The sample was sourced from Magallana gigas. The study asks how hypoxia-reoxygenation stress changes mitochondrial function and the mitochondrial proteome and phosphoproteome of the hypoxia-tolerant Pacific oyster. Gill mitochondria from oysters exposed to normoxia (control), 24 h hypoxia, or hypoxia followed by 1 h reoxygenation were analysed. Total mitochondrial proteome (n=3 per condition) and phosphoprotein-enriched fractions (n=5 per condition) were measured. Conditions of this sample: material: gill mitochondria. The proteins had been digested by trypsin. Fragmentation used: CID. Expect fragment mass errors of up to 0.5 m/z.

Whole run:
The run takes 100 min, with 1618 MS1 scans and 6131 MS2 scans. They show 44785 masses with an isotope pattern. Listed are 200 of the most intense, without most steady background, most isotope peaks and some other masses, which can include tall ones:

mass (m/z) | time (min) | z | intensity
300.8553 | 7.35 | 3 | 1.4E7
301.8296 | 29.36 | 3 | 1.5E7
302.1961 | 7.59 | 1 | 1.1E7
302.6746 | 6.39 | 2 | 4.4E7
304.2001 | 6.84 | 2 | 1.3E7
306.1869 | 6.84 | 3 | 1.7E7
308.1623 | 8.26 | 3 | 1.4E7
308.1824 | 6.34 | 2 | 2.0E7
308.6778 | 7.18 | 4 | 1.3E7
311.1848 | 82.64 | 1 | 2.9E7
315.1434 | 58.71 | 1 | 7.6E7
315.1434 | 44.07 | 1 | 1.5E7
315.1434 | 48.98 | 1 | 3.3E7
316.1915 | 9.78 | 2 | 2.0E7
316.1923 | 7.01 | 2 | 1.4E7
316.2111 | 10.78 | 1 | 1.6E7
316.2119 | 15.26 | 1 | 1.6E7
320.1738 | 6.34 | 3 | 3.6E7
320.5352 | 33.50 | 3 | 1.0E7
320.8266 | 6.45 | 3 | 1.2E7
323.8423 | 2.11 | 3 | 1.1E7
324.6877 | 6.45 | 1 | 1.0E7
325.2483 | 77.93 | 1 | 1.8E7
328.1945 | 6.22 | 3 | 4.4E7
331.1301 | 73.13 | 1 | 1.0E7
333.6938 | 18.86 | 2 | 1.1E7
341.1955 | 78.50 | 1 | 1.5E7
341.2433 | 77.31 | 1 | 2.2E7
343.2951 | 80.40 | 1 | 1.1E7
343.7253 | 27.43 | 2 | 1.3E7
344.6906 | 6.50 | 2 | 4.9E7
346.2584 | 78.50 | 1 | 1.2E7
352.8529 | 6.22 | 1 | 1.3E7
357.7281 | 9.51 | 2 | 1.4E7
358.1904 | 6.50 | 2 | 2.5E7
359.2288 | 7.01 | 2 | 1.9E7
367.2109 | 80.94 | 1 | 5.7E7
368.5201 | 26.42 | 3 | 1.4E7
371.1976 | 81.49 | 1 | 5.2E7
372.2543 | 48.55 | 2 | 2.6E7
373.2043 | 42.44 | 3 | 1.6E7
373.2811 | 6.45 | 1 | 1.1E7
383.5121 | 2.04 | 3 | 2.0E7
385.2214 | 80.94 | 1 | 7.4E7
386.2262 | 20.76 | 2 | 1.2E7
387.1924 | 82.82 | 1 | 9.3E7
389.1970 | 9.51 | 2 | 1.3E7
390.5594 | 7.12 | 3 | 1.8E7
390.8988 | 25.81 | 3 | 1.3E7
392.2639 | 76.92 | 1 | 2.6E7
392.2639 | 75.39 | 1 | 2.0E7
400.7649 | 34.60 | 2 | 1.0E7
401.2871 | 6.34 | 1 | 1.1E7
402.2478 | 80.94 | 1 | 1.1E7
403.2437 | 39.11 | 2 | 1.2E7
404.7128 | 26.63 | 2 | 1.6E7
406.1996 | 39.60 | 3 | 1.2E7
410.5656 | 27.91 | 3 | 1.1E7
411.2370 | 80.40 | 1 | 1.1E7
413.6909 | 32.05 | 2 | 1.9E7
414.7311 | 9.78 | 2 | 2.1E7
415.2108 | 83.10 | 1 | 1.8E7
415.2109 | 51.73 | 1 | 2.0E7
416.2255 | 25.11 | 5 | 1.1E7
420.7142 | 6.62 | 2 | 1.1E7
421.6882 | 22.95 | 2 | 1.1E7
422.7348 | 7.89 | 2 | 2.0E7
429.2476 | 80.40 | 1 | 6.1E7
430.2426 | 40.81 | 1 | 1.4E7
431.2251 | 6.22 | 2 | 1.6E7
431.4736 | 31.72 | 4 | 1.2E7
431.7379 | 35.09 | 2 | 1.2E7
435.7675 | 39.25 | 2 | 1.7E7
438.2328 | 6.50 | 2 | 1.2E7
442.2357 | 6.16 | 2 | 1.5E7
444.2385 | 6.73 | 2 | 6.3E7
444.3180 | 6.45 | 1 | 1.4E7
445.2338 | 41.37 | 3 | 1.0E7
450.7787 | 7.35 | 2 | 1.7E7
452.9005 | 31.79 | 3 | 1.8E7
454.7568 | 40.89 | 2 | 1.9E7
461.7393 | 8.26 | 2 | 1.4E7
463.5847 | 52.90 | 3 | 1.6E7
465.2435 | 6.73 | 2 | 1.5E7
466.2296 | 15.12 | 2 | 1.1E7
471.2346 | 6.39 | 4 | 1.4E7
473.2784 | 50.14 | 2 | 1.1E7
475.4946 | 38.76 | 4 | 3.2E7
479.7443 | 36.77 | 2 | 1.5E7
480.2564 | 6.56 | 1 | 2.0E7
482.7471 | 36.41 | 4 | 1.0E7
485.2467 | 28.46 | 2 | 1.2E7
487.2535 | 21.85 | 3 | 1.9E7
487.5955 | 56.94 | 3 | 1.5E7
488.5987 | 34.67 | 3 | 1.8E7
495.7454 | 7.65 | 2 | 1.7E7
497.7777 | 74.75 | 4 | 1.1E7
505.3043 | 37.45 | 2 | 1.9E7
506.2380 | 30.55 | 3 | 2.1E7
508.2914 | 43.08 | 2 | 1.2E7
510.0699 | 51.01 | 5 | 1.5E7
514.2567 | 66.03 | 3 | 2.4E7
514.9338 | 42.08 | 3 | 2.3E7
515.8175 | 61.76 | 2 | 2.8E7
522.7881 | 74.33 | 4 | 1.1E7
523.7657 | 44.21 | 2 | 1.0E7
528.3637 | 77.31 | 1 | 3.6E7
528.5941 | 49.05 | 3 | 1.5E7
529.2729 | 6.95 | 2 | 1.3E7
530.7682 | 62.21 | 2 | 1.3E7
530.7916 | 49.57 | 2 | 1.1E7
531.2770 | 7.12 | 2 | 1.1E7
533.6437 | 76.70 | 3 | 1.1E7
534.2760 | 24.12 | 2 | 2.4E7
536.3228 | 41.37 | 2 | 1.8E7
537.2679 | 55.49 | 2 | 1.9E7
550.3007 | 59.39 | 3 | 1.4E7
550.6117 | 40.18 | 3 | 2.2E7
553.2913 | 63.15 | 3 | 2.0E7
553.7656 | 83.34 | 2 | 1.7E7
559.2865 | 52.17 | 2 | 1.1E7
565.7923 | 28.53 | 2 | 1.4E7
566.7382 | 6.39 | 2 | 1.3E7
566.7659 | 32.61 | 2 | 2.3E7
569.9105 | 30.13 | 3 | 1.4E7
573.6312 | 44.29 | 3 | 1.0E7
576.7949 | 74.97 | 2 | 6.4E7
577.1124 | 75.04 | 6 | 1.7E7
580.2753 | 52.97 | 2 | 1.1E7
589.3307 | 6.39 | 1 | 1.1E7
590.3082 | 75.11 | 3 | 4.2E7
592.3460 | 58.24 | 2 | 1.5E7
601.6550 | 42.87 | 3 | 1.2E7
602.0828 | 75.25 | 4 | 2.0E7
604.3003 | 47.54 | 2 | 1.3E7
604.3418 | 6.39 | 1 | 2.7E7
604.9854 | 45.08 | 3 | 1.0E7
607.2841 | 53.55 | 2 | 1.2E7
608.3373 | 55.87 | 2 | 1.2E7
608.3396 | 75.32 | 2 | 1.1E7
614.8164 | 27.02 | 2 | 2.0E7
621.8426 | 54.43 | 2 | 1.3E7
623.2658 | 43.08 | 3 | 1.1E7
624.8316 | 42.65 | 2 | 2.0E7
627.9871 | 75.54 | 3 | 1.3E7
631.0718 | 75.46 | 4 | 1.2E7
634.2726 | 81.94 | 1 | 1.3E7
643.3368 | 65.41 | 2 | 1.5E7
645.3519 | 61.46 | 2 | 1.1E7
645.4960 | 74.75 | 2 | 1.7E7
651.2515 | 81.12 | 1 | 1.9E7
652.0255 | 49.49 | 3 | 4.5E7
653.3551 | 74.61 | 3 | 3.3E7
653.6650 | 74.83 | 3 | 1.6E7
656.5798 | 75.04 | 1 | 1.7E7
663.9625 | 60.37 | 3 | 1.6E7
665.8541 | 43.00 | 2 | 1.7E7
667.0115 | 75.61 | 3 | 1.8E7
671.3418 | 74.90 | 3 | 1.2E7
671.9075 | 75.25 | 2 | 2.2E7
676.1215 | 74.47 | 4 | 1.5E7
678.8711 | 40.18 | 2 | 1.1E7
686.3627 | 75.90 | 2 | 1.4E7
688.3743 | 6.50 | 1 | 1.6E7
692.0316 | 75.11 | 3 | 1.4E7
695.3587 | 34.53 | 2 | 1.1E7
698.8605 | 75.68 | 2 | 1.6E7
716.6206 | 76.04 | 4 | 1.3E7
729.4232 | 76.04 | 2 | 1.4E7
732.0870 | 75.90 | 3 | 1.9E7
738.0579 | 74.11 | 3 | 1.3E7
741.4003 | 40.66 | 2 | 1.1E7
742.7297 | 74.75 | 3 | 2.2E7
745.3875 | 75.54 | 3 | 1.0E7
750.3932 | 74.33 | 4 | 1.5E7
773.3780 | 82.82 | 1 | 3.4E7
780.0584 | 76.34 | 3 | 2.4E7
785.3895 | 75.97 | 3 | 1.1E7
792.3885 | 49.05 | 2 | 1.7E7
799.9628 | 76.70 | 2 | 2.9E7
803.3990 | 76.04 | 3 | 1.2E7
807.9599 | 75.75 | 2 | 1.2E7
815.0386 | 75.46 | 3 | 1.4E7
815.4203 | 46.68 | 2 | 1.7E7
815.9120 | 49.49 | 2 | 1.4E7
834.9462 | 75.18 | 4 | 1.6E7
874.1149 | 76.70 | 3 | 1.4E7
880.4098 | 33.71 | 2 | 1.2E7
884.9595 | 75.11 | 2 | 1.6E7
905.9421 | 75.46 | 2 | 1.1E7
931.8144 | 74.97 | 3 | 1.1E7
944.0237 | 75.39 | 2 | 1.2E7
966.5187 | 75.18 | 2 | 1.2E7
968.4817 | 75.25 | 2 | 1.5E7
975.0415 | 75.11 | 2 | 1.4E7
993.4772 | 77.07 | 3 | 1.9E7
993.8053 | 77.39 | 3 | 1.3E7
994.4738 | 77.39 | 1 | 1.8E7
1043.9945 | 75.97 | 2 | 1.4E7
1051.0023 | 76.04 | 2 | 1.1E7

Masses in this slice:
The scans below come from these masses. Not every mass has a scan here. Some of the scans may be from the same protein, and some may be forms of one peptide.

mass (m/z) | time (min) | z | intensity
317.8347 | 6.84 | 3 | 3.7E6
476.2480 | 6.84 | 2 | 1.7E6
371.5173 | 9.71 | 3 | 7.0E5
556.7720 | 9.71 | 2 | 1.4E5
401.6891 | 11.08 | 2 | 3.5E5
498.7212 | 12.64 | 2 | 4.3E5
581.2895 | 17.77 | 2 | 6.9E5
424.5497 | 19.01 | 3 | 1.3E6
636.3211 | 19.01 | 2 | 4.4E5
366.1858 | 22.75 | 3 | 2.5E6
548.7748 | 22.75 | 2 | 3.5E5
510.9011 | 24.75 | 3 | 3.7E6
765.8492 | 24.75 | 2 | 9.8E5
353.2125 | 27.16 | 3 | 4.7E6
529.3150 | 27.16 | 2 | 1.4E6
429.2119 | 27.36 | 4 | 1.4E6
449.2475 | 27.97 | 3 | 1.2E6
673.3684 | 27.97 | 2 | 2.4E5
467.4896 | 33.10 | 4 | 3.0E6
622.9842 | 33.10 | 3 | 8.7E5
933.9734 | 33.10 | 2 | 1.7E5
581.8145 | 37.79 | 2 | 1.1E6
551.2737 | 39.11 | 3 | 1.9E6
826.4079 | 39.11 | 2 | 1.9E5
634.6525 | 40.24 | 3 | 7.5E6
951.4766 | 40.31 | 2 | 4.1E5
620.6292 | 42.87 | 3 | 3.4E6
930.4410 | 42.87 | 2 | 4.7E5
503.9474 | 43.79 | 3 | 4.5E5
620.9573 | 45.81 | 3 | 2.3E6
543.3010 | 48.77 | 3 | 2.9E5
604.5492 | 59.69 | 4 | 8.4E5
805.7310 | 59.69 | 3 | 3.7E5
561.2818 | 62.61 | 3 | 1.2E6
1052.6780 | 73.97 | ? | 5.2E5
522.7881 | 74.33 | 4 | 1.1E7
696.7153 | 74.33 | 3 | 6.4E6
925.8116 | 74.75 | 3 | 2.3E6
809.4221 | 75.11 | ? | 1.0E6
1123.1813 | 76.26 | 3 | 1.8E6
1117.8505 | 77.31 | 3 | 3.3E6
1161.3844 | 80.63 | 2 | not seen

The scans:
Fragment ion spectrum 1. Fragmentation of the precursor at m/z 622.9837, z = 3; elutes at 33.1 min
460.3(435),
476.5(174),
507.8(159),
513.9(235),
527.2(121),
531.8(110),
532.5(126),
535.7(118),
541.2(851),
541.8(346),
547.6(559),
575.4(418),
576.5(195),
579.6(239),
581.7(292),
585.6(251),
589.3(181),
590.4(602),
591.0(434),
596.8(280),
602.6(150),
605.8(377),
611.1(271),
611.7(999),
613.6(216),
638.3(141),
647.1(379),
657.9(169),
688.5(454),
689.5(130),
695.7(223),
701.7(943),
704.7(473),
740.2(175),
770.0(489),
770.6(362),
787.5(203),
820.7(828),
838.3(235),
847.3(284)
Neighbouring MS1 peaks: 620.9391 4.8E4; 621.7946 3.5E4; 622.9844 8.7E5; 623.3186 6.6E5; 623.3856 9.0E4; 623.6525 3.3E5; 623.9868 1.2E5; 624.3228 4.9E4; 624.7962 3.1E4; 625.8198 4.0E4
Peak annotations:
701.7	y12 2+
541.2	b9 2+
820.7	y14 2+
590.4	b10 2+
547.6	y14 3+
770.0	y13 2+
704.7	b12 2+
688.5	y6
460.3	y4
575.4	y5
647.1	b11 2+
847.3	b15 2+
585.6	y15 3+
513.9	y13 3+ or y9-H2O 2+
787.5	y7
576.5	y5 isotope
740.2	b13 2+
476.5	b8 2+
657.9	y11 2+
689.5	y6 isotope
Possible sequences:
1) LNTHSNRQEVLDAVDR - 0.99
Source protein: VWFA domain-containing protein (A0A8W8ITY3, Magallana gigas)

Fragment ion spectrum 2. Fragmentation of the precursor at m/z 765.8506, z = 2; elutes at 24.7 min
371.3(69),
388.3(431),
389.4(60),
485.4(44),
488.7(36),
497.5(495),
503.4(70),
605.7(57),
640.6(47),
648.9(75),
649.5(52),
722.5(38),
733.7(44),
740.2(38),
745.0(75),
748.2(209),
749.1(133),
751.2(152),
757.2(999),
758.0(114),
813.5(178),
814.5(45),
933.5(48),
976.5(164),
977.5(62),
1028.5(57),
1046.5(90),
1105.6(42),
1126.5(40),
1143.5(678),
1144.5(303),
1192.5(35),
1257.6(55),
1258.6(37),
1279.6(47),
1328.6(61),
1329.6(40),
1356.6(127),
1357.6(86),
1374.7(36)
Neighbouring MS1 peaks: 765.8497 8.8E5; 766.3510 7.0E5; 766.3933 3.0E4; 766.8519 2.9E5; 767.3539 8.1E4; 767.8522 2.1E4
Peak annotations:
757.2	precursor-H2O 2+
1143.5	b10
497.5	y8 2+
388.3	y3
1144.5	b10 isotope
813.5	y7-NH3
976.5	y8-NH3
1356.6	b12
1357.6	b12 isotope
648.9	y11 2+
503.4	y4
371.3	y3-NH3
977.5	y8-NH3 isotope
1328.6	a12
389.4	y3 isotope
1028.5	b9
1257.6	b11
1279.6	y11-NH3
814.5	y7-NH3 isotope
485.4	y4-H2O
1105.6	y9-NH3
1126.5	b10-NH3
722.5	y12 2+
1258.6	b11 isotope
1192.5	y10-NH3
Possible sequences:
1) SFSSEYGNRDNVR - 0.99
Source protein: VWFA domain-containing protein (A0A8W8ITY3, Magallana gigas)

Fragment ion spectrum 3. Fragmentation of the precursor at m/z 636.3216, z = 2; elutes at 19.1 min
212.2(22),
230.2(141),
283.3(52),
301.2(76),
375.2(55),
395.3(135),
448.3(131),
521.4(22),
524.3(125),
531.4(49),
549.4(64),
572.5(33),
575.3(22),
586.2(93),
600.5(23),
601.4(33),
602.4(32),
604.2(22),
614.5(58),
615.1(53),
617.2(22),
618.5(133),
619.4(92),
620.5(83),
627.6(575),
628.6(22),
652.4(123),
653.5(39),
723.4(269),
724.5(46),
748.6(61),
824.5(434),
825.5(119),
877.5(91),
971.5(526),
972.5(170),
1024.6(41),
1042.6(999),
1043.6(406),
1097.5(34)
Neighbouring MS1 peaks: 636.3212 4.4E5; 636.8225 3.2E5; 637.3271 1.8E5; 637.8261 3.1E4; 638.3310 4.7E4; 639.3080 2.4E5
Peak annotations:
1042.6	y9
627.6	precursor-H2O 2+
971.5	y8
824.5	y7
1043.6	y9 isotope
723.4	y6
972.5	y8 isotope
230.2	b2
395.3	y3
448.3	b4
524.3	y4
652.4	y5
825.5	y7 isotope
586.2	y10 2+
877.5	b8
620.5	b6
301.2	b3
549.4	b5
748.6	b7
283.3	b3-H2O
531.4	b5-H2O
724.5	y6 isotope
1024.6	y9-H2O
653.5	y5 isotope
1097.5	b10
521.4	a5
212.2	b2-H2O
Possible sequences:
1) TKAFTAQEGYR - 0.99
Source protein: VWFA domain-containing protein (A0A8W8ITY3, Magallana gigas)

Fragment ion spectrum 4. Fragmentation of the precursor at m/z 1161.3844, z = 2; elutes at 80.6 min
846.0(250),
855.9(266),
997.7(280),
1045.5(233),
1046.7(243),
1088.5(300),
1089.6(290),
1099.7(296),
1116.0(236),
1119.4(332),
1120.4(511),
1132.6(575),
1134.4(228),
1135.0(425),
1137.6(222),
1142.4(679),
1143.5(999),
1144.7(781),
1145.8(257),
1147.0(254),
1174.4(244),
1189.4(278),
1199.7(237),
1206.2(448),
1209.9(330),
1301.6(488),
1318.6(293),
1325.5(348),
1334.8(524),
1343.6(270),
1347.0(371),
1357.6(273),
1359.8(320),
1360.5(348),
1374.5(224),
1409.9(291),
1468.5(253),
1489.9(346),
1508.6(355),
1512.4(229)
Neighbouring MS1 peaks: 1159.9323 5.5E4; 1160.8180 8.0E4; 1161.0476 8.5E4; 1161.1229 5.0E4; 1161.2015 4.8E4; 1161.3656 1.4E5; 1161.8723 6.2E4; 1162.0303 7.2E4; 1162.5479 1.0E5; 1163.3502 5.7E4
Peak annotations: nothing assigned
Possible sequences: unknown

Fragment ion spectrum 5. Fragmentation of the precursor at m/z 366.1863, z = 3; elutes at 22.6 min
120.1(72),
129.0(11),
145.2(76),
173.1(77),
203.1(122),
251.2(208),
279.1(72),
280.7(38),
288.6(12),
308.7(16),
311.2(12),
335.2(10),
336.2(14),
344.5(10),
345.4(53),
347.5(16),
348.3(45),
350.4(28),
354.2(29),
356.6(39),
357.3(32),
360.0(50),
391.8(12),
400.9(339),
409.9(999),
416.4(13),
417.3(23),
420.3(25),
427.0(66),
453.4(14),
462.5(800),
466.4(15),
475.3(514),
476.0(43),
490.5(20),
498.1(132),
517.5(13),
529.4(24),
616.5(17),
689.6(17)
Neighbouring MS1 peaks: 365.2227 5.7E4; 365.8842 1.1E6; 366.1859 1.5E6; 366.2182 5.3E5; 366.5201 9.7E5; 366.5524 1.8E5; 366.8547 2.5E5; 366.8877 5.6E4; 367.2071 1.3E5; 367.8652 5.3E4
Peak annotations:
409.9	y7 2+
475.3	y8 2+
400.9	y7-H2O 2+
251.2	a2
279.1	b2
345.4	y6 2+
280.7	y5 2+
Possible sequences:
1) FMEETVKGR - 0.98
Source protein: Dynamin-like GTPase OPA1, mitochondrial (A0A8W8JXI1, Magallana gigas)

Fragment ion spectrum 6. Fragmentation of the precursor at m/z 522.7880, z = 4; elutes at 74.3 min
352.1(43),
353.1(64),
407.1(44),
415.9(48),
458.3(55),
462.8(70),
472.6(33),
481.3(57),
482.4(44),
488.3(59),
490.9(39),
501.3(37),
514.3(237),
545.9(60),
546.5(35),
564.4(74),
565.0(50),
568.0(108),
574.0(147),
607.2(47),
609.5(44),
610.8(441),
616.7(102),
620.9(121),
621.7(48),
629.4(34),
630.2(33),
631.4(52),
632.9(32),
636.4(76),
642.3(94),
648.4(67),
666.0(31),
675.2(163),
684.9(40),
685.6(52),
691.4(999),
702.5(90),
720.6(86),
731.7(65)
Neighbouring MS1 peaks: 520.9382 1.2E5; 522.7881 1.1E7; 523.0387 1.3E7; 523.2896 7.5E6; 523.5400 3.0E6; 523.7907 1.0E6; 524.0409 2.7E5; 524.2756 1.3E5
Peak annotations:
610.8	y10 2+
675.2	y11 2+
620.9	b10-H2O 2+
616.7	y15 3+
702.5	y6
720.6	b12-H2O 2+
631.4	y5
Possible sequences:
1) QIQEKLEEFIQALNKEK - 0.99
Source protein: Dynamin-like GTPase OPA1, mitochondrial (A0A8W8JXI1, Magallana gigas)

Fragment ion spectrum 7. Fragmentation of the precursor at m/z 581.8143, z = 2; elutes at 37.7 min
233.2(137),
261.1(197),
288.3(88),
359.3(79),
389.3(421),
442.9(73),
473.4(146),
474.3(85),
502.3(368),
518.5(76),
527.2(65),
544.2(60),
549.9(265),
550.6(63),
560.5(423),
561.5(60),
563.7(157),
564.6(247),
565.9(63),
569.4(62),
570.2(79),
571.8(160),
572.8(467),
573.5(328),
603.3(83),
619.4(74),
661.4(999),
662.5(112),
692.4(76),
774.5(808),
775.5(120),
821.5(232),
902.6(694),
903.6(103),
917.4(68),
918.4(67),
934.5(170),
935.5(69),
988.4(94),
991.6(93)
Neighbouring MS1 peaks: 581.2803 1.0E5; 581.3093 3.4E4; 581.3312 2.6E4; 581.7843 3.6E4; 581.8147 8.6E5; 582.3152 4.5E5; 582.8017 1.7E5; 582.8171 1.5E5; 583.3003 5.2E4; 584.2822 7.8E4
Peak annotations:
661.4	y6
774.5	y7
902.6	y8
572.8	precursor-H2O 2+
560.5	y5
389.3	b3
502.3	b4
261.1	b2
473.4	y4
233.2	a2
775.5	y7 isotope
662.5	y6 isotope
903.6	y8 isotope
988.4	b9
288.3	y2
603.3	b5
359.3	y3
442.9	y8-H2O 2+
561.5	y5 isotope
Possible sequences:
1) M[+15.9949]LQITSNALR - 0.99
Source protein: Dynamin-like GTPase OPA1, mitochondrial (A0A8W8JXI1, Magallana gigas)

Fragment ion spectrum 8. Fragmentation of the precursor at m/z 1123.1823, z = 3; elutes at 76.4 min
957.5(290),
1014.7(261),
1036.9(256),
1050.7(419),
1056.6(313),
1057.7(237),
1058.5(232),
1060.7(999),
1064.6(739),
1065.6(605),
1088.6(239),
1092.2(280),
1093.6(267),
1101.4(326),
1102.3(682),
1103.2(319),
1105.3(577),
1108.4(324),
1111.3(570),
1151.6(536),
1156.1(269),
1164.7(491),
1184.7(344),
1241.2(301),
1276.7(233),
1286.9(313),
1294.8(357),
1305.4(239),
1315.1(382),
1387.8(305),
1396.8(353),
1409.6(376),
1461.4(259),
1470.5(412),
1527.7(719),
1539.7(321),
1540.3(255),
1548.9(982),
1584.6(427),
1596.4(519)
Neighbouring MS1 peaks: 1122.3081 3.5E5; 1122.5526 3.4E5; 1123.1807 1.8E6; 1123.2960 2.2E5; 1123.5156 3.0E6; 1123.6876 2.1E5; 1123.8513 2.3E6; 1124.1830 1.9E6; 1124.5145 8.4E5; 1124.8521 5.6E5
Peak annotations:
1548.9	b26 2+
1527.7	y25 2+
1164.7	y19 2+
1584.6	y26 2+
1050.7	y17 2+
1470.5	y24 2+
1315.1	y22 2+
1409.6	y12
1294.8	y11
1396.8	y23 2+
1108.4	y18 2+
1056.6	y26 3+
957.5	y8
1461.4	y24-H2O 2+
1276.7	y11-H2O
Possible sequences:
1) SLIDM[+15.9949]YSDVLDELERYDSSYNTQDNLPR - 0.90
Source protein: Dynamin-like GTPase OPA1, mitochondrial (A0A8W8JXI1, Magallana gigas)

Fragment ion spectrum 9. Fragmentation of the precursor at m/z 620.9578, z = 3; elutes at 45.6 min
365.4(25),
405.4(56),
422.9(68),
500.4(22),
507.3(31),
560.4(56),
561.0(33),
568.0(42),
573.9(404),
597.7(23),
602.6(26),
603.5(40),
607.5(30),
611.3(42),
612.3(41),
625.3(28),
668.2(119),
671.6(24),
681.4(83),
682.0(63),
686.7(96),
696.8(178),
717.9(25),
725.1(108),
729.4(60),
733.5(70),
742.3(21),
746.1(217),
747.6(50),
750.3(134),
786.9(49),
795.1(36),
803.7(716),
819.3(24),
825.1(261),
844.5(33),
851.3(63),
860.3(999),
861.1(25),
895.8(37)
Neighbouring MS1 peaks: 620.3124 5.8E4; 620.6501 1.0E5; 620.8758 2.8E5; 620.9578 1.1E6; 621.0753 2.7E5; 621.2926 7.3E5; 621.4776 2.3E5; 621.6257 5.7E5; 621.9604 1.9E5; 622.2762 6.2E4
Peak annotations:
860.3	y15 2+
803.7	y14 2+
573.9	y15 3+
746.1	y13 2+
681.4	y12 2+
422.9	y8 2+
729.4	y7
560.4	y10 2+
844.5	y8
742.3	b7
Possible sequences:
1) AAIDEIEFQN[+0.9840]GETHTGK - 0.95
Source protein: VWFA domain-containing protein (A0A8W8ITY3, Magallana gigas)

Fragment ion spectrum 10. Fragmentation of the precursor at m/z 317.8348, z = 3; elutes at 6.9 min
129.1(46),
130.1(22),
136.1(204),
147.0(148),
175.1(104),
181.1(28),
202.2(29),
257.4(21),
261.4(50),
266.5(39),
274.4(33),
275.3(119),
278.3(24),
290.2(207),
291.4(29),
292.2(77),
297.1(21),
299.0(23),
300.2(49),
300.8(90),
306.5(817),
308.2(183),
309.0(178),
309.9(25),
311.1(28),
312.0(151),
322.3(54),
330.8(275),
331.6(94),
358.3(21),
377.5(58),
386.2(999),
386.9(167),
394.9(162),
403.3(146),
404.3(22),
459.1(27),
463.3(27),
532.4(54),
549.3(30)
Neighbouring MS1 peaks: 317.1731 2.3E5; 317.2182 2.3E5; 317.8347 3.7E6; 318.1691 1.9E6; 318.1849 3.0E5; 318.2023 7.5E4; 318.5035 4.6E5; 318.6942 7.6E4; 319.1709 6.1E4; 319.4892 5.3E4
Peak annotations:
386.2	y3-NH3 or y6-NH3 2+
330.8	y5 2+
290.2	y2
136.1	imm Y
394.9	y6 2+
312.0	precursor-H2O 3+
403.3	y3
275.3	b4 2+
175.1	y1
292.2	b2
532.4	y4
549.3	b4
404.3	y3 isotope
Possible sequences:
1) YQKEIDR - 0.99
Source protein: Dynamin-like GTPase OPA1, mitochondrial (A0A8W8JXI1, Magallana gigas)

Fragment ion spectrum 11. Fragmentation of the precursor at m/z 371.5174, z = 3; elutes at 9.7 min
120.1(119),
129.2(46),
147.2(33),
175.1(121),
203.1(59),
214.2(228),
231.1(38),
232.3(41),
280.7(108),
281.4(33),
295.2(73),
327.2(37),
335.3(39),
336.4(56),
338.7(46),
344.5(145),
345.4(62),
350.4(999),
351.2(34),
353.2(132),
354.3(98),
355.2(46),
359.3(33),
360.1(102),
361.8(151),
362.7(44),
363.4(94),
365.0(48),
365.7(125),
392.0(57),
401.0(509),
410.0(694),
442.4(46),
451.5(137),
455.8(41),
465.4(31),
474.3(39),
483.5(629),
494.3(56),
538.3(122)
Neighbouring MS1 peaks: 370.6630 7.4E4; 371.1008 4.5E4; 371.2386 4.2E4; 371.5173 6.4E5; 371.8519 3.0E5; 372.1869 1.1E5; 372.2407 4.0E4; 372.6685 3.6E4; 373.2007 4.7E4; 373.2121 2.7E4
Against scan 5, this peptide measures about 15.99 Da heavier. The peaks in common include scan 5's y5 2+ and y7 2+. Shifted by that mass, divided by the ion's charge: scan 5's b2 to 295.2, y8 2+ to 483.5.
Peak annotations:
410.0	y7 2+
483.5	y8 2+
214.2	y2-H2O
365.7	precursor-H2O 3+
175.1	y1
120.1	imm F
280.7	y5 2+
360.1	y3
295.2	b2
Possible sequences:
1) FM[+15.9949]EETVKGR - 0.99
Source protein: Dynamin-like GTPase OPA1, mitochondrial (A0A8W8JXI1, Magallana gigas)

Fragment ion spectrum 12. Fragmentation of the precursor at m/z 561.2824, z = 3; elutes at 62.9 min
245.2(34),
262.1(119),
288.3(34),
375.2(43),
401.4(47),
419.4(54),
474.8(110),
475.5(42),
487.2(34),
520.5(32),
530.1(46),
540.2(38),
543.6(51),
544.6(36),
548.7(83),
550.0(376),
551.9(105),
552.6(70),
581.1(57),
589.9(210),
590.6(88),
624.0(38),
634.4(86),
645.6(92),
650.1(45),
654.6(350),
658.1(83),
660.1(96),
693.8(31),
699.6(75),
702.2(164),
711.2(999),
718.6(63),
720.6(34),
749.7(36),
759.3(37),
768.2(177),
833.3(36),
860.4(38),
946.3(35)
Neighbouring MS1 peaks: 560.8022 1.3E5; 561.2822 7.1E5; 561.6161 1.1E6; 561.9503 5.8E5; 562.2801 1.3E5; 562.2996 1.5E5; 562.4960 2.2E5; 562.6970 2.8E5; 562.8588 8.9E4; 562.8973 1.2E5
Peak annotations:
711.2	y11 2+
654.6	y10 2+
589.9	y9 2+
768.2	y12 2+
702.2	y11-H2O 2+ or y11-NH3 2+
262.1	b2
474.8	y7 2+
645.6	y10-H2O 2+
634.4	y5
419.4	y3
375.2	b3
487.2	b4-NH3
520.5	y4
Possible sequences:
1) FNLETEWKNTFPR - 0.99
Source protein: Dynamin-like GTPase OPA1, mitochondrial (A0A8W8JXI1, Magallana gigas)

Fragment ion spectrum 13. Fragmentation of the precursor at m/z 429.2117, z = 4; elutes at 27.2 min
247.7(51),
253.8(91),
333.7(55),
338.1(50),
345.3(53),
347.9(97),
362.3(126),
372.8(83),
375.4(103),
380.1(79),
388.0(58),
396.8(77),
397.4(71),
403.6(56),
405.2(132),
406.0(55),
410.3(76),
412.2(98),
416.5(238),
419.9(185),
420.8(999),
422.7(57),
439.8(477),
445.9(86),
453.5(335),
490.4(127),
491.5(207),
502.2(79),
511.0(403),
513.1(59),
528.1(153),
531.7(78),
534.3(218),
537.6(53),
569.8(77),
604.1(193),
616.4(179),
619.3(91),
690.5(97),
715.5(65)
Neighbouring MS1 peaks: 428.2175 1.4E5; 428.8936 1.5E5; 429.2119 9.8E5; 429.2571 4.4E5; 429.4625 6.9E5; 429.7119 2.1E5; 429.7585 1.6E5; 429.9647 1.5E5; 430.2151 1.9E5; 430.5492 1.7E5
Peak annotations:
439.8	b7-H2O 2+ or y11-H2O 3+
511.0	y9 2+
453.5	y8 2+
534.3	y13 3+
491.5	y12 3+ or b4-NH3
604.1	y10 2+ or b10-H2O 2+
490.4	y4
362.3	b3-H2O
375.4	y3
690.5	y6
347.9	b5 2+
619.3	y5
445.9	y11 3+
513.1	b8 2+
Possible sequences:
1) NKHQWDSKAEDSLR - 0.99
Source protein: Dynamin-like GTPase OPA1, mitochondrial (A0A8W8JXI1, Magallana gigas)

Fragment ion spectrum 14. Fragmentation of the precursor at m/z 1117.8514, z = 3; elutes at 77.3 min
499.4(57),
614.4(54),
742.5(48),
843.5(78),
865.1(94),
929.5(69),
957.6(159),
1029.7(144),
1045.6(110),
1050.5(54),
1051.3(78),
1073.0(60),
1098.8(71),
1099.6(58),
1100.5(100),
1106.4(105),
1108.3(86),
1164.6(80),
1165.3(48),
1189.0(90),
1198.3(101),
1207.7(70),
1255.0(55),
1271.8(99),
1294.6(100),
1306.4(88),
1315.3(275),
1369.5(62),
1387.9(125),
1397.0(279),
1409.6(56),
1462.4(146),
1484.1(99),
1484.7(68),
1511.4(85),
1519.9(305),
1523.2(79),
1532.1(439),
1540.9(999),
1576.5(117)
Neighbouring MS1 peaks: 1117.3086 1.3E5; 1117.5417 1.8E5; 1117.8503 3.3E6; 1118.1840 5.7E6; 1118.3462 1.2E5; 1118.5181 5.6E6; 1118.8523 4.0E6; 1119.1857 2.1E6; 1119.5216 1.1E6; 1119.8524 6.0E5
Compared with scan 8, the neutral mass is about 15.99 Da lighter. Recurring here: that scan's y8, y11, y12, y17 2+, y18 2+, y19 2+, y22 2+ and y23 2+. Shifted by that mass, divided by the ion's charge: that scan's b26 2+ to 1540.9, y24 2+ to 1462.4, y25 2+ to 1519.9, y26 2+ to 1576.5.
Peak annotations:
1540.9	b26 2+
1532.1	b26-H2O 2+ or b26-NH3 2+
1519.9	y25 2+
1397.0	y23 2+
1315.3	y22 2+
957.6	y8
1462.4	y24 2+
1029.7	b17 2+
1387.9	y23-H2O 2+
1576.5	y26 2+
1198.3	b20 2+
1294.6	y11
1271.8	y21 2+
1484.1	b25 2+
865.1	y14 2+
1189.0	b20-H2O 2+
1108.3	y18 2+
1164.6	y19 2+
843.5	y7
1207.7	y10
929.5	y15 2+
1369.5	b23 2+
1073.0	b18 2+
499.4	y4
1409.6	y12
1255.0	b21 2+
1050.5	y17 2+
614.4	y5
742.5	y6
Possible sequences:
1) SLIDMYSDVLDELERYDSSYNTQDNLPR - 0.99
Source protein: Dynamin-like GTPase OPA1, mitochondrial (A0A8W8JXI1, Magallana gigas)

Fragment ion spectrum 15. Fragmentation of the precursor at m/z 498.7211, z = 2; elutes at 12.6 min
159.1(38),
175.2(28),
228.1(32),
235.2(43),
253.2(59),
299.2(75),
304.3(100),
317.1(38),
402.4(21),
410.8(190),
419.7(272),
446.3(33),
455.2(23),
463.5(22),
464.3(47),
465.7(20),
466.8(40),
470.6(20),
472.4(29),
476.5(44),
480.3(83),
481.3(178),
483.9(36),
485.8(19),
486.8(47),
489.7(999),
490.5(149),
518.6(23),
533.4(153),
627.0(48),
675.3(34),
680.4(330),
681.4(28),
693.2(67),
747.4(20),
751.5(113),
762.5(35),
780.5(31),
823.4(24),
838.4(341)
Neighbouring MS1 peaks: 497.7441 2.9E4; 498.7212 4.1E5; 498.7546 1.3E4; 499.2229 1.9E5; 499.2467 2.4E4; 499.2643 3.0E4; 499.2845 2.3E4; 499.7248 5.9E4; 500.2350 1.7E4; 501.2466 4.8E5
Peak annotations:
489.7	precursor-H2O 2+
838.4	y7
680.4	y5
419.7	y7 2+
410.8	y7-H2O 2+
533.4	y4
751.5	y6
304.3	y2
299.2	b4-H2O
693.2	b7
464.3	b5
317.1	b4
159.1	b2
675.3	b7-H2O
446.3	b5-H2O
228.1	b3-H2O
175.2	y1
681.4	y5 isotope
Possible sequences:
1) SASAFNDER - 0.99
Source protein: Myosin-Id (A0A8W8MGZ1, Magallana gigas)

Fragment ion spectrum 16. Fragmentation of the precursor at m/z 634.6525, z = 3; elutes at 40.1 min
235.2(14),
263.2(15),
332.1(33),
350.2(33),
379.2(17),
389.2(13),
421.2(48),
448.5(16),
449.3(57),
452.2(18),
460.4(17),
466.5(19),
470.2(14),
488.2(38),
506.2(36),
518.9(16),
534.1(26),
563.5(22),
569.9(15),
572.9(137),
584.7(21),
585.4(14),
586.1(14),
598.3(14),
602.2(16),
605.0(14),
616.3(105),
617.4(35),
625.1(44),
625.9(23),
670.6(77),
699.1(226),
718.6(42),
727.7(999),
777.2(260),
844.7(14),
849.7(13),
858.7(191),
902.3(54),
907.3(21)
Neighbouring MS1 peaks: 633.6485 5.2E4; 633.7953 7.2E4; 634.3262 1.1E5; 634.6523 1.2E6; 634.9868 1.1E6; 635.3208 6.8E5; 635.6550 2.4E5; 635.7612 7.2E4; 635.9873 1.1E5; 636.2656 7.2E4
Peak annotations:
727.7	y15 2+
777.2	y16 2+
699.1	y14 2+
858.7	y17 2+
572.9	y17 3+
670.6	y13 2+
449.3	b4
902.3	y18 2+
718.6	y15-H2O 2+
506.2	b5
350.2	b3
Possible sequences:
1) VSYVGGGGTNTGDALQHIR - 0.90
Source protein: VWFA domain-containing protein (A0A8W8ITY3, Magallana gigas)

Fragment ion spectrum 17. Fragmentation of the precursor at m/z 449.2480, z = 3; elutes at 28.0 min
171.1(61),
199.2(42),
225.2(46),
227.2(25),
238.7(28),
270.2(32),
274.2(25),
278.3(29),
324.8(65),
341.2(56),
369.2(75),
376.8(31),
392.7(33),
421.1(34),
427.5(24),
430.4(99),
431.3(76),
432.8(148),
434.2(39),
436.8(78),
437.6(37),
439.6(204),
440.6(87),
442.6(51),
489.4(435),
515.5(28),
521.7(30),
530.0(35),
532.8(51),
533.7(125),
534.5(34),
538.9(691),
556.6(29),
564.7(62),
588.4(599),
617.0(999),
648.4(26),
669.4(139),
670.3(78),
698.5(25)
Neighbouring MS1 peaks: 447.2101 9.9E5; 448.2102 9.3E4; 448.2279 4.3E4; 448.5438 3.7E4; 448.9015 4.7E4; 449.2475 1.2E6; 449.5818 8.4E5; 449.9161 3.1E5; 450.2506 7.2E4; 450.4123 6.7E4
Peak annotations:
617.0	y12 2+
538.9	y10 2+
588.4	y11 2+
489.4	y9 2+
432.8	y8 2+
324.8	y6 2+
171.1	b2
270.2	b3
648.4	y6
698.5	b7
Possible sequences:
1) IGVVITDGDSKNK - 0.99
Source protein: VWFA domain-containing protein (A0A8W8ITY3, Magallana gigas)

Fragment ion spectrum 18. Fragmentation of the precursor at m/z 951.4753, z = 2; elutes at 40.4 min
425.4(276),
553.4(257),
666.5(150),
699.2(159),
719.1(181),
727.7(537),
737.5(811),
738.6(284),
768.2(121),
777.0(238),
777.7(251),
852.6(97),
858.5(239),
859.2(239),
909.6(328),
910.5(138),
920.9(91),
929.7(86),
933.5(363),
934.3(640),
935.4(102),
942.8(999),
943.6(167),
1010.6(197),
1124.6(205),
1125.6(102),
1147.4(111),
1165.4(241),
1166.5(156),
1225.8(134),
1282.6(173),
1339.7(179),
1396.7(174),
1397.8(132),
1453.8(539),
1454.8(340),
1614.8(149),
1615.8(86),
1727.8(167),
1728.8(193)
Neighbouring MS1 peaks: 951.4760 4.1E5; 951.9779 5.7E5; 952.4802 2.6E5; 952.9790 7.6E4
Same neutral mass as scan 16, at another charge and at about the same time. Recurring here: scan 16's y14 2+, y15 2+, y16 2+ and y17 2+.
Peak annotations:
942.8	precursor-H2O 2+
737.5	y6
1453.8	y15
727.7	y15 2+
1454.8	y15 isotope
909.6	y8
738.6	y6 isotope
425.4	y3
553.4	y4
1165.4	b13
858.5	y17 2+
777.0	y16 2+
1124.6	y10
1010.6	y9
1728.8	b18 isotope
1339.7	y13
1396.7	y14
1282.6	y12
1727.8	b18
699.2	y14 2+
1166.5	b13 isotope
666.5	y5
1614.8	b17
910.5	y8 isotope
1225.8	y11
1397.8	y14 isotope
1125.6	y10 isotope
852.6	y7
1615.8	b17 isotope
Possible sequences:
1) VSYVGGGGTNTGDALQHIR - 0.99
Source protein: VWFA domain-containing protein (A0A8W8ITY3, Magallana gigas)

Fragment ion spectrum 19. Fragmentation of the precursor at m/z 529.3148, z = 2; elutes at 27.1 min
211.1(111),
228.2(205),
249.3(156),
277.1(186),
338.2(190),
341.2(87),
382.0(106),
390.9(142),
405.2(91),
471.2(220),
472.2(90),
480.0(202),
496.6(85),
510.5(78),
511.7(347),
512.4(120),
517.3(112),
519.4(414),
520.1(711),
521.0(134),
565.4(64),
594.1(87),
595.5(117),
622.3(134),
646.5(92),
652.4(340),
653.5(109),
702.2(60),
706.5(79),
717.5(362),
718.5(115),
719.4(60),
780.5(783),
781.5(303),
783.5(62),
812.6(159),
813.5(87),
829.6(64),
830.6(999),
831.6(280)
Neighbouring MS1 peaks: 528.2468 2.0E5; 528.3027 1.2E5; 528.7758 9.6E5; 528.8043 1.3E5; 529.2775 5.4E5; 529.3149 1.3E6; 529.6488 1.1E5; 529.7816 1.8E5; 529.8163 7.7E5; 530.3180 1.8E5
Peak annotations:
830.6	y7
520.1	precursor-H2O 2+
717.5	y6
652.4	b6-H2O
831.6	y7 isotope
228.2	b2
480.0	y8 2+
812.6	y7-H2O
718.5	y6 isotope
517.3	y4
211.1	b2-NH3
653.5	b6-H2O isotope
646.5	y5
813.5	y7-H2O isotope
341.2	b3
783.5	b7
Possible sequences:
1) VQLAEELKK - 0.99
Source protein: Dynamin-like GTPase OPA1, mitochondrial (A0A8W8JXI1, Magallana gigas)

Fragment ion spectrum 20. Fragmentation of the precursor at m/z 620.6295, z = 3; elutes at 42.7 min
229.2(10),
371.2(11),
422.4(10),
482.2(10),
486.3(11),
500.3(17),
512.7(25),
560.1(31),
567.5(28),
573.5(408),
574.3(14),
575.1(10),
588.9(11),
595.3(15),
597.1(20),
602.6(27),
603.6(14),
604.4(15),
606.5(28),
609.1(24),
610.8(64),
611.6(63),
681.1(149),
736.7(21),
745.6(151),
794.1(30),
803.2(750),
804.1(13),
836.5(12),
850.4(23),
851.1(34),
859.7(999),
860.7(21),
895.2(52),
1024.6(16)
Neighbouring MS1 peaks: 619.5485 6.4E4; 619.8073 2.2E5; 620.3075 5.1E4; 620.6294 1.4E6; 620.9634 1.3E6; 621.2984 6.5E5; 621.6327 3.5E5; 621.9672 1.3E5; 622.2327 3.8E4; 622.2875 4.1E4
Relative to scan 9, the neutral mass is about 0.98 Da lighter. Recurring here: scan 9's y10 2+, y12 2+, y14 2+ and y15 3+.
Peak annotations:
859.7	y15 2+
803.2	y14 2+
573.5	y15 3+
745.6	y13 2+
681.1	y12 2+
895.2	y16 2+
560.1	y10 2+
794.1	y14-H2O 2+
850.4	y15-H2O 2+
597.1	y16 3+
Possible sequences:
1) AAIDEIEFQNGETHTGK - 0.99
Source protein: VWFA domain-containing protein (A0A8W8ITY3, Magallana gigas)

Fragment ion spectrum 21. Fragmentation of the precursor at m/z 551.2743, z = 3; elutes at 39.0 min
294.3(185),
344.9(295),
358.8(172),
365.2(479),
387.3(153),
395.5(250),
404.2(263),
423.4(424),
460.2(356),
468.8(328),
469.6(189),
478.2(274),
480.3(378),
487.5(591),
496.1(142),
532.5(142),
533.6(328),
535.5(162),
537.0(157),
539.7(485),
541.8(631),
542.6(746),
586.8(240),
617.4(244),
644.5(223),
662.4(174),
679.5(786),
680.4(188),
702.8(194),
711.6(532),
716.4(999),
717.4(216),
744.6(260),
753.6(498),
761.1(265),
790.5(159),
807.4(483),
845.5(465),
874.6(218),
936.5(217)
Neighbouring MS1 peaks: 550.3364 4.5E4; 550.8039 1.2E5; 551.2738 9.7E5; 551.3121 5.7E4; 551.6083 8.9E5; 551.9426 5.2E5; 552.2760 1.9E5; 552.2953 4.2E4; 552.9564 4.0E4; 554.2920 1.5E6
Peak annotations:
716.4	b6
679.5	y6
487.5	b8 2+
711.6	y12 2+
753.6	b13 2+
807.4	y7
365.2	y3
845.5	b7
423.4	b7 2+
480.3	y4
468.8	y8 2+
761.1	y13 2+
404.2	y7 2+
744.6	b13-H2O 2+
395.5	y7-H2O 2+
617.4	b5
586.8	b10 2+
644.5	b11 2+
936.5	y8
717.4	b6 isotope
680.4	y6 isotope
294.3	y2
662.4	y6-NH3
358.8	b6 2+
790.5	y7-NH3
387.3	b3
Possible sequences:
1) MVRETVEQQADAFK - 0.99
Source protein: Dynamin-like GTPase OPA1, mitochondrial (A0A8W8JXI1, Magallana gigas)

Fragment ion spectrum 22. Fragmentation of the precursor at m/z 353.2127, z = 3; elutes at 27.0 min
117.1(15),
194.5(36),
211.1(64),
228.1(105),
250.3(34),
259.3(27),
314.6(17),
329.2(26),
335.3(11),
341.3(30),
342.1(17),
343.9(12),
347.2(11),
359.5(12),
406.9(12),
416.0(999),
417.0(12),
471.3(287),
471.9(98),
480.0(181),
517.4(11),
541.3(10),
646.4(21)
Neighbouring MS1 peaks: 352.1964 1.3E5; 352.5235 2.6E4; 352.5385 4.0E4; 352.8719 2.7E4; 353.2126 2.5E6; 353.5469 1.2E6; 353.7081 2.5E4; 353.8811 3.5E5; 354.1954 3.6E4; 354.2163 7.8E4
Same neutral mass as scan 19, in a different charge state and at about the same time. Shared peaks include that scan's b2, b3, y4, y5 and y8 2+.
Peak annotations:
416.0	y7 2+
480.0	y8 2+
228.1	b2
211.1	b2-NH3
250.3	y4-H2O 2+
341.3	b3
259.3	y4 2+
646.4	y5
517.4	y4
541.3	b5
Possible sequences:
1) VQLAEELKK - 0.99
Source protein: Dynamin-like GTPase OPA1, mitochondrial (A0A8W8JXI1, Magallana gigas)

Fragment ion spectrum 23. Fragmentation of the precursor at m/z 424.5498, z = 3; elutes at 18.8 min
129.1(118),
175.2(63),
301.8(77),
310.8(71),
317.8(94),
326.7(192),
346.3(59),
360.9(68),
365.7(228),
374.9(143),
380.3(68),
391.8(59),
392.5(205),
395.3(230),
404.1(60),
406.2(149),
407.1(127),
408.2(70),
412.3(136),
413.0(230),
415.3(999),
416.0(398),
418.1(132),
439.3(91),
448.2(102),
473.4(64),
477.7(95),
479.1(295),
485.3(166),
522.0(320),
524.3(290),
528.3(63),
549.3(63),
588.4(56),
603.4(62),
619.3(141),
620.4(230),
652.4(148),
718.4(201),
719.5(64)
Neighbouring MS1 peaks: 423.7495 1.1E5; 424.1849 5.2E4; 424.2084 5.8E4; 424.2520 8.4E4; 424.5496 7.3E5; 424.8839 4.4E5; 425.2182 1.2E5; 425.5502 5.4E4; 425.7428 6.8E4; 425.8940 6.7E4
The same neutral mass as scan 3, in a different charge state and at about the same time. The peaks in common include that scan's b4, b6, y3, y4 and y5.
Peak annotations:
522.0	y9 2+
524.3	y4
395.3	y3
620.4	b6
413.0	y7 2+
365.7	b7-H2O 2+
326.7	y5 2+
652.4	y5
374.9	b7 2+
448.2	b4
317.8	y5-H2O 2+
439.3	b8 2+
301.8	b6-H2O 2+
310.8	b6 2+
175.2	y1
603.4	b6-NH3
Possible sequences:
1) TKAFTAQEGYR - 0.99
Source protein: VWFA domain-containing protein (A0A8W8ITY3, Magallana gigas)

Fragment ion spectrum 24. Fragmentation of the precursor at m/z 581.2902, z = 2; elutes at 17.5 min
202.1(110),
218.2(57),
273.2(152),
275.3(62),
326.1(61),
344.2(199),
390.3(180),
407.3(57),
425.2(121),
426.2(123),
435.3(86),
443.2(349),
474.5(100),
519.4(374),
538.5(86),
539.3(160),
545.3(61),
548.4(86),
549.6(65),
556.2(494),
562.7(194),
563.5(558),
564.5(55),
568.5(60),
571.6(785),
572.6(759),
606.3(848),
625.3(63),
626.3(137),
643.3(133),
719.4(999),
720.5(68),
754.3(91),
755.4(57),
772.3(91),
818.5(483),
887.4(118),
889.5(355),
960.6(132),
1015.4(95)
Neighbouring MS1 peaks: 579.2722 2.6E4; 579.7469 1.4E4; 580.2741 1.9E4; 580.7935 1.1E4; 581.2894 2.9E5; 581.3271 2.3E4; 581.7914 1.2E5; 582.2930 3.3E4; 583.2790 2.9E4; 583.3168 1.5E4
Peak annotations:
719.4	y6
606.3	y5
818.5	y7
519.4	y4
889.5	y8
443.2	b5
344.2	b4
390.3	y3
539.3	b6-NH3
273.2	b3
626.3	b7-NH3
643.3	b7
960.6	y9
426.2	b5-NH3
425.2	b5-H2O
887.4	b9
202.1	b2
1015.4	b10
772.3	b8
754.3	b8-H2O
720.5	y6 isotope
625.3	b7-H2O
275.3	y2
326.1	b4-H2O
Possible sequences:
1) NSAAVLSEDQK - 0.99
Source protein: Dynamin-like GTPase OPA1, mitochondrial (A0A8W8JXI1, Magallana gigas)

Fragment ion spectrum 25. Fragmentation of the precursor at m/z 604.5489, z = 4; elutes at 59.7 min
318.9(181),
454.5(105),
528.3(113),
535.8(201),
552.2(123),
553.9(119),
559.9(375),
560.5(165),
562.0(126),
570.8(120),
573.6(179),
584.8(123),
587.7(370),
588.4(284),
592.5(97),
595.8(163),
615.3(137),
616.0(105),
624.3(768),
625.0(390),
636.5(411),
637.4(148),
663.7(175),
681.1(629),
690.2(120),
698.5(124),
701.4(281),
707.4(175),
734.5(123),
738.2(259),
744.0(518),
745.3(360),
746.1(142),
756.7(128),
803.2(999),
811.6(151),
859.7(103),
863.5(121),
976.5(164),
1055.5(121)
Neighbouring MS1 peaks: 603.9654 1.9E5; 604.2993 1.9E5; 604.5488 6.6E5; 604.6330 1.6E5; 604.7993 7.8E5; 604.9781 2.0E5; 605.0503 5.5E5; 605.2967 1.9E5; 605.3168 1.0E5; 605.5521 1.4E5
Relative to scan 20, the neutral mass is about 555.30 Da heavier. The peaks in common include scan 20's y10 2+, y12 2+, y14 2+, y15 2+ and y15 3+.
Peak annotations:
803.2	y14 2+
624.3	y11 2+
681.1	y12 2+
744.0	y20 3+
559.9	y10 2+
701.4	y19 3+
535.8	y14 3+
573.6	y15 3+
663.7	y18 3+
811.6	b8
698.5	b7
584.8	b11 2+
863.5	b16-H2O 2+
1055.5	b10
528.3	b10 2+ or a5
454.5	y12 3+
859.7	y15 2+
Possible sequences:
1) ADQLKAAIDEIEFQNGETHTGK - 0.99
Source protein: VWFA domain-containing protein (A0A8W8ITY3, Magallana gigas)

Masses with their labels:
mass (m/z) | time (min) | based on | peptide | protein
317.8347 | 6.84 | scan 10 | YQKEIDR | Dynamin-like GTPase OPA1, mitochondrial (A0A8W8JXI1)
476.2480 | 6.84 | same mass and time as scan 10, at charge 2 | YQKEIDR | Dynamin-like GTPase OPA1, mitochondrial (A0A8W8JXI1)
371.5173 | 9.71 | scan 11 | FM[+15.9949]EETVKGR | Dynamin-like GTPase OPA1, mitochondrial (A0A8W8JXI1)
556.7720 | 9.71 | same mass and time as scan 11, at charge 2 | FM[+15.9949]EETVKGR | Dynamin-like GTPase OPA1, mitochondrial (A0A8W8JXI1)
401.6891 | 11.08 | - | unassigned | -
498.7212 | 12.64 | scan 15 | SASAFNDER | Myosin-Id (A0A8W8MGZ1)
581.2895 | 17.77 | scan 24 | NSAAVLSEDQK | Dynamin-like GTPase OPA1, mitochondrial (A0A8W8JXI1)
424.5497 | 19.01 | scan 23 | TKAFTAQEGYR | VWFA domain-containing protein (A0A8W8ITY3)
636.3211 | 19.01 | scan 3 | TKAFTAQEGYR | VWFA domain-containing protein (A0A8W8ITY3)
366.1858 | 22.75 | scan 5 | FMEETVKGR | Dynamin-like GTPase OPA1, mitochondrial (A0A8W8JXI1)
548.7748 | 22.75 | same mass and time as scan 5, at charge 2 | FMEETVKGR | Dynamin-like GTPase OPA1, mitochondrial (A0A8W8JXI1)
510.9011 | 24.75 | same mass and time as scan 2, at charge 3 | SFSSEYGNRDNVR | VWFA domain-containing protein (A0A8W8ITY3)
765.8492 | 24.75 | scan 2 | SFSSEYGNRDNVR | VWFA domain-containing protein (A0A8W8ITY3)
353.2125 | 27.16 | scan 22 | VQLAEELKK | Dynamin-like GTPase OPA1, mitochondrial (A0A8W8JXI1)
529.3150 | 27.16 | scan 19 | VQLAEELKK | Dynamin-like GTPase OPA1, mitochondrial (A0A8W8JXI1)
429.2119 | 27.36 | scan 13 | NKHQWDSKAEDSLR | Dynamin-like GTPase OPA1, mitochondrial (A0A8W8JXI1)
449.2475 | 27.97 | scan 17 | IGVVITDGDSKNK | VWFA domain-containing protein (A0A8W8ITY3)
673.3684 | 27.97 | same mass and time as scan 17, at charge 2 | IGVVITDGDSKNK | VWFA domain-containing protein (A0A8W8ITY3)
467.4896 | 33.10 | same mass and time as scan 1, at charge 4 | LNTHSNRQEVLDAVDR | VWFA domain-containing protein (A0A8W8ITY3)
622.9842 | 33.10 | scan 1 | LNTHSNRQEVLDAVDR | VWFA domain-containing protein (A0A8W8ITY3)
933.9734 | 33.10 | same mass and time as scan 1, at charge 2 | LNTHSNRQEVLDAVDR | VWFA domain-containing protein (A0A8W8ITY3)
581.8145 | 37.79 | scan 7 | M[+15.9949]LQITSNALR | Dynamin-like GTPase OPA1, mitochondrial (A0A8W8JXI1)
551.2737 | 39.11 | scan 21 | MVRETVEQQADAFK | Dynamin-like GTPase OPA1, mitochondrial (A0A8W8JXI1)
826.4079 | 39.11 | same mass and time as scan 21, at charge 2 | MVRETVEQQADAFK | Dynamin-like GTPase OPA1, mitochondrial (A0A8W8JXI1)
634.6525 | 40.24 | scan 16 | VSYVGGGGTNTGDALQHIR | VWFA domain-containing protein (A0A8W8ITY3)
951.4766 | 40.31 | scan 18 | VSYVGGGGTNTGDALQHIR | VWFA domain-containing protein (A0A8W8ITY3)
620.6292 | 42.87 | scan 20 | AAIDEIEFQNGETHTGK | VWFA domain-containing protein (A0A8W8ITY3)
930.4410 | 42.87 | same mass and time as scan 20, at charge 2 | AAIDEIEFQNGETHTGK | VWFA domain-containing protein (A0A8W8ITY3)
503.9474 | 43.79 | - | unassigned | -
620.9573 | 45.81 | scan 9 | AAIDEIEFQN[+0.9840]GETHTGK | VWFA domain-containing protein (A0A8W8ITY3)
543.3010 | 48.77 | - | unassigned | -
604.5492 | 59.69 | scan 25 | ADQLKAAIDEIEFQNGETHTGK | VWFA domain-containing protein (A0A8W8ITY3)
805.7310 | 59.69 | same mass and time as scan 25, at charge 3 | ADQLKAAIDEIEFQNGETHTGK | VWFA domain-containing protein (A0A8W8ITY3)
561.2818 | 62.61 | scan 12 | FNLETEWKNTFPR | Dynamin-like GTPase OPA1, mitochondrial (A0A8W8JXI1)
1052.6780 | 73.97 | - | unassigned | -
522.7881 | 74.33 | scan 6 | QIQEKLEEFIQALNKEK | Dynamin-like GTPase OPA1, mitochondrial (A0A8W8JXI1)
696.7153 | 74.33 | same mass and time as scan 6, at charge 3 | QIQEKLEEFIQALNKEK | Dynamin-like GTPase OPA1, mitochondrial (A0A8W8JXI1)
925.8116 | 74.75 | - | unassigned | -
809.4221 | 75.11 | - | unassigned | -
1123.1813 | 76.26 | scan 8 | SLIDM[+15.9949]YSDVLDELERYDSSYNTQDNLPR | Dynamin-like GTPase OPA1, mitochondrial (A0A8W8JXI1)
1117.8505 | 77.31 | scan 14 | SLIDMYSDVLDELERYDSSYNTQDNLPR | Dynamin-like GTPase OPA1, mitochondrial (A0A8W8JXI1)
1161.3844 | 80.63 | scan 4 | unassigned | -

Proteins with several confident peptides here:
- Scans 1, 2, 3, 9, 16, 17, 18, 20, 23 and 25: 7 peptides of VWFA domain-containing protein (A0A8W8ITY3, Magallana gigas). These scans cover residues 126-160, 330-351, 358-368, 547-559 and 561-573 of its 636 residues.
- Scans 5, 6, 7, 8, 10, 11, 12, 13, 14, 19, 21, 22 and 24: 10 peptides of Dynamin-like GTPase OPA1, mitochondrial (A0A8W8JXI1, Magallana gigas). These scans cover residues 193-203, 249-255, 282-309, 574-587, 591-603, 730-743, 767-775, 906-915, 953-961 and 964-980 of its 980 residues.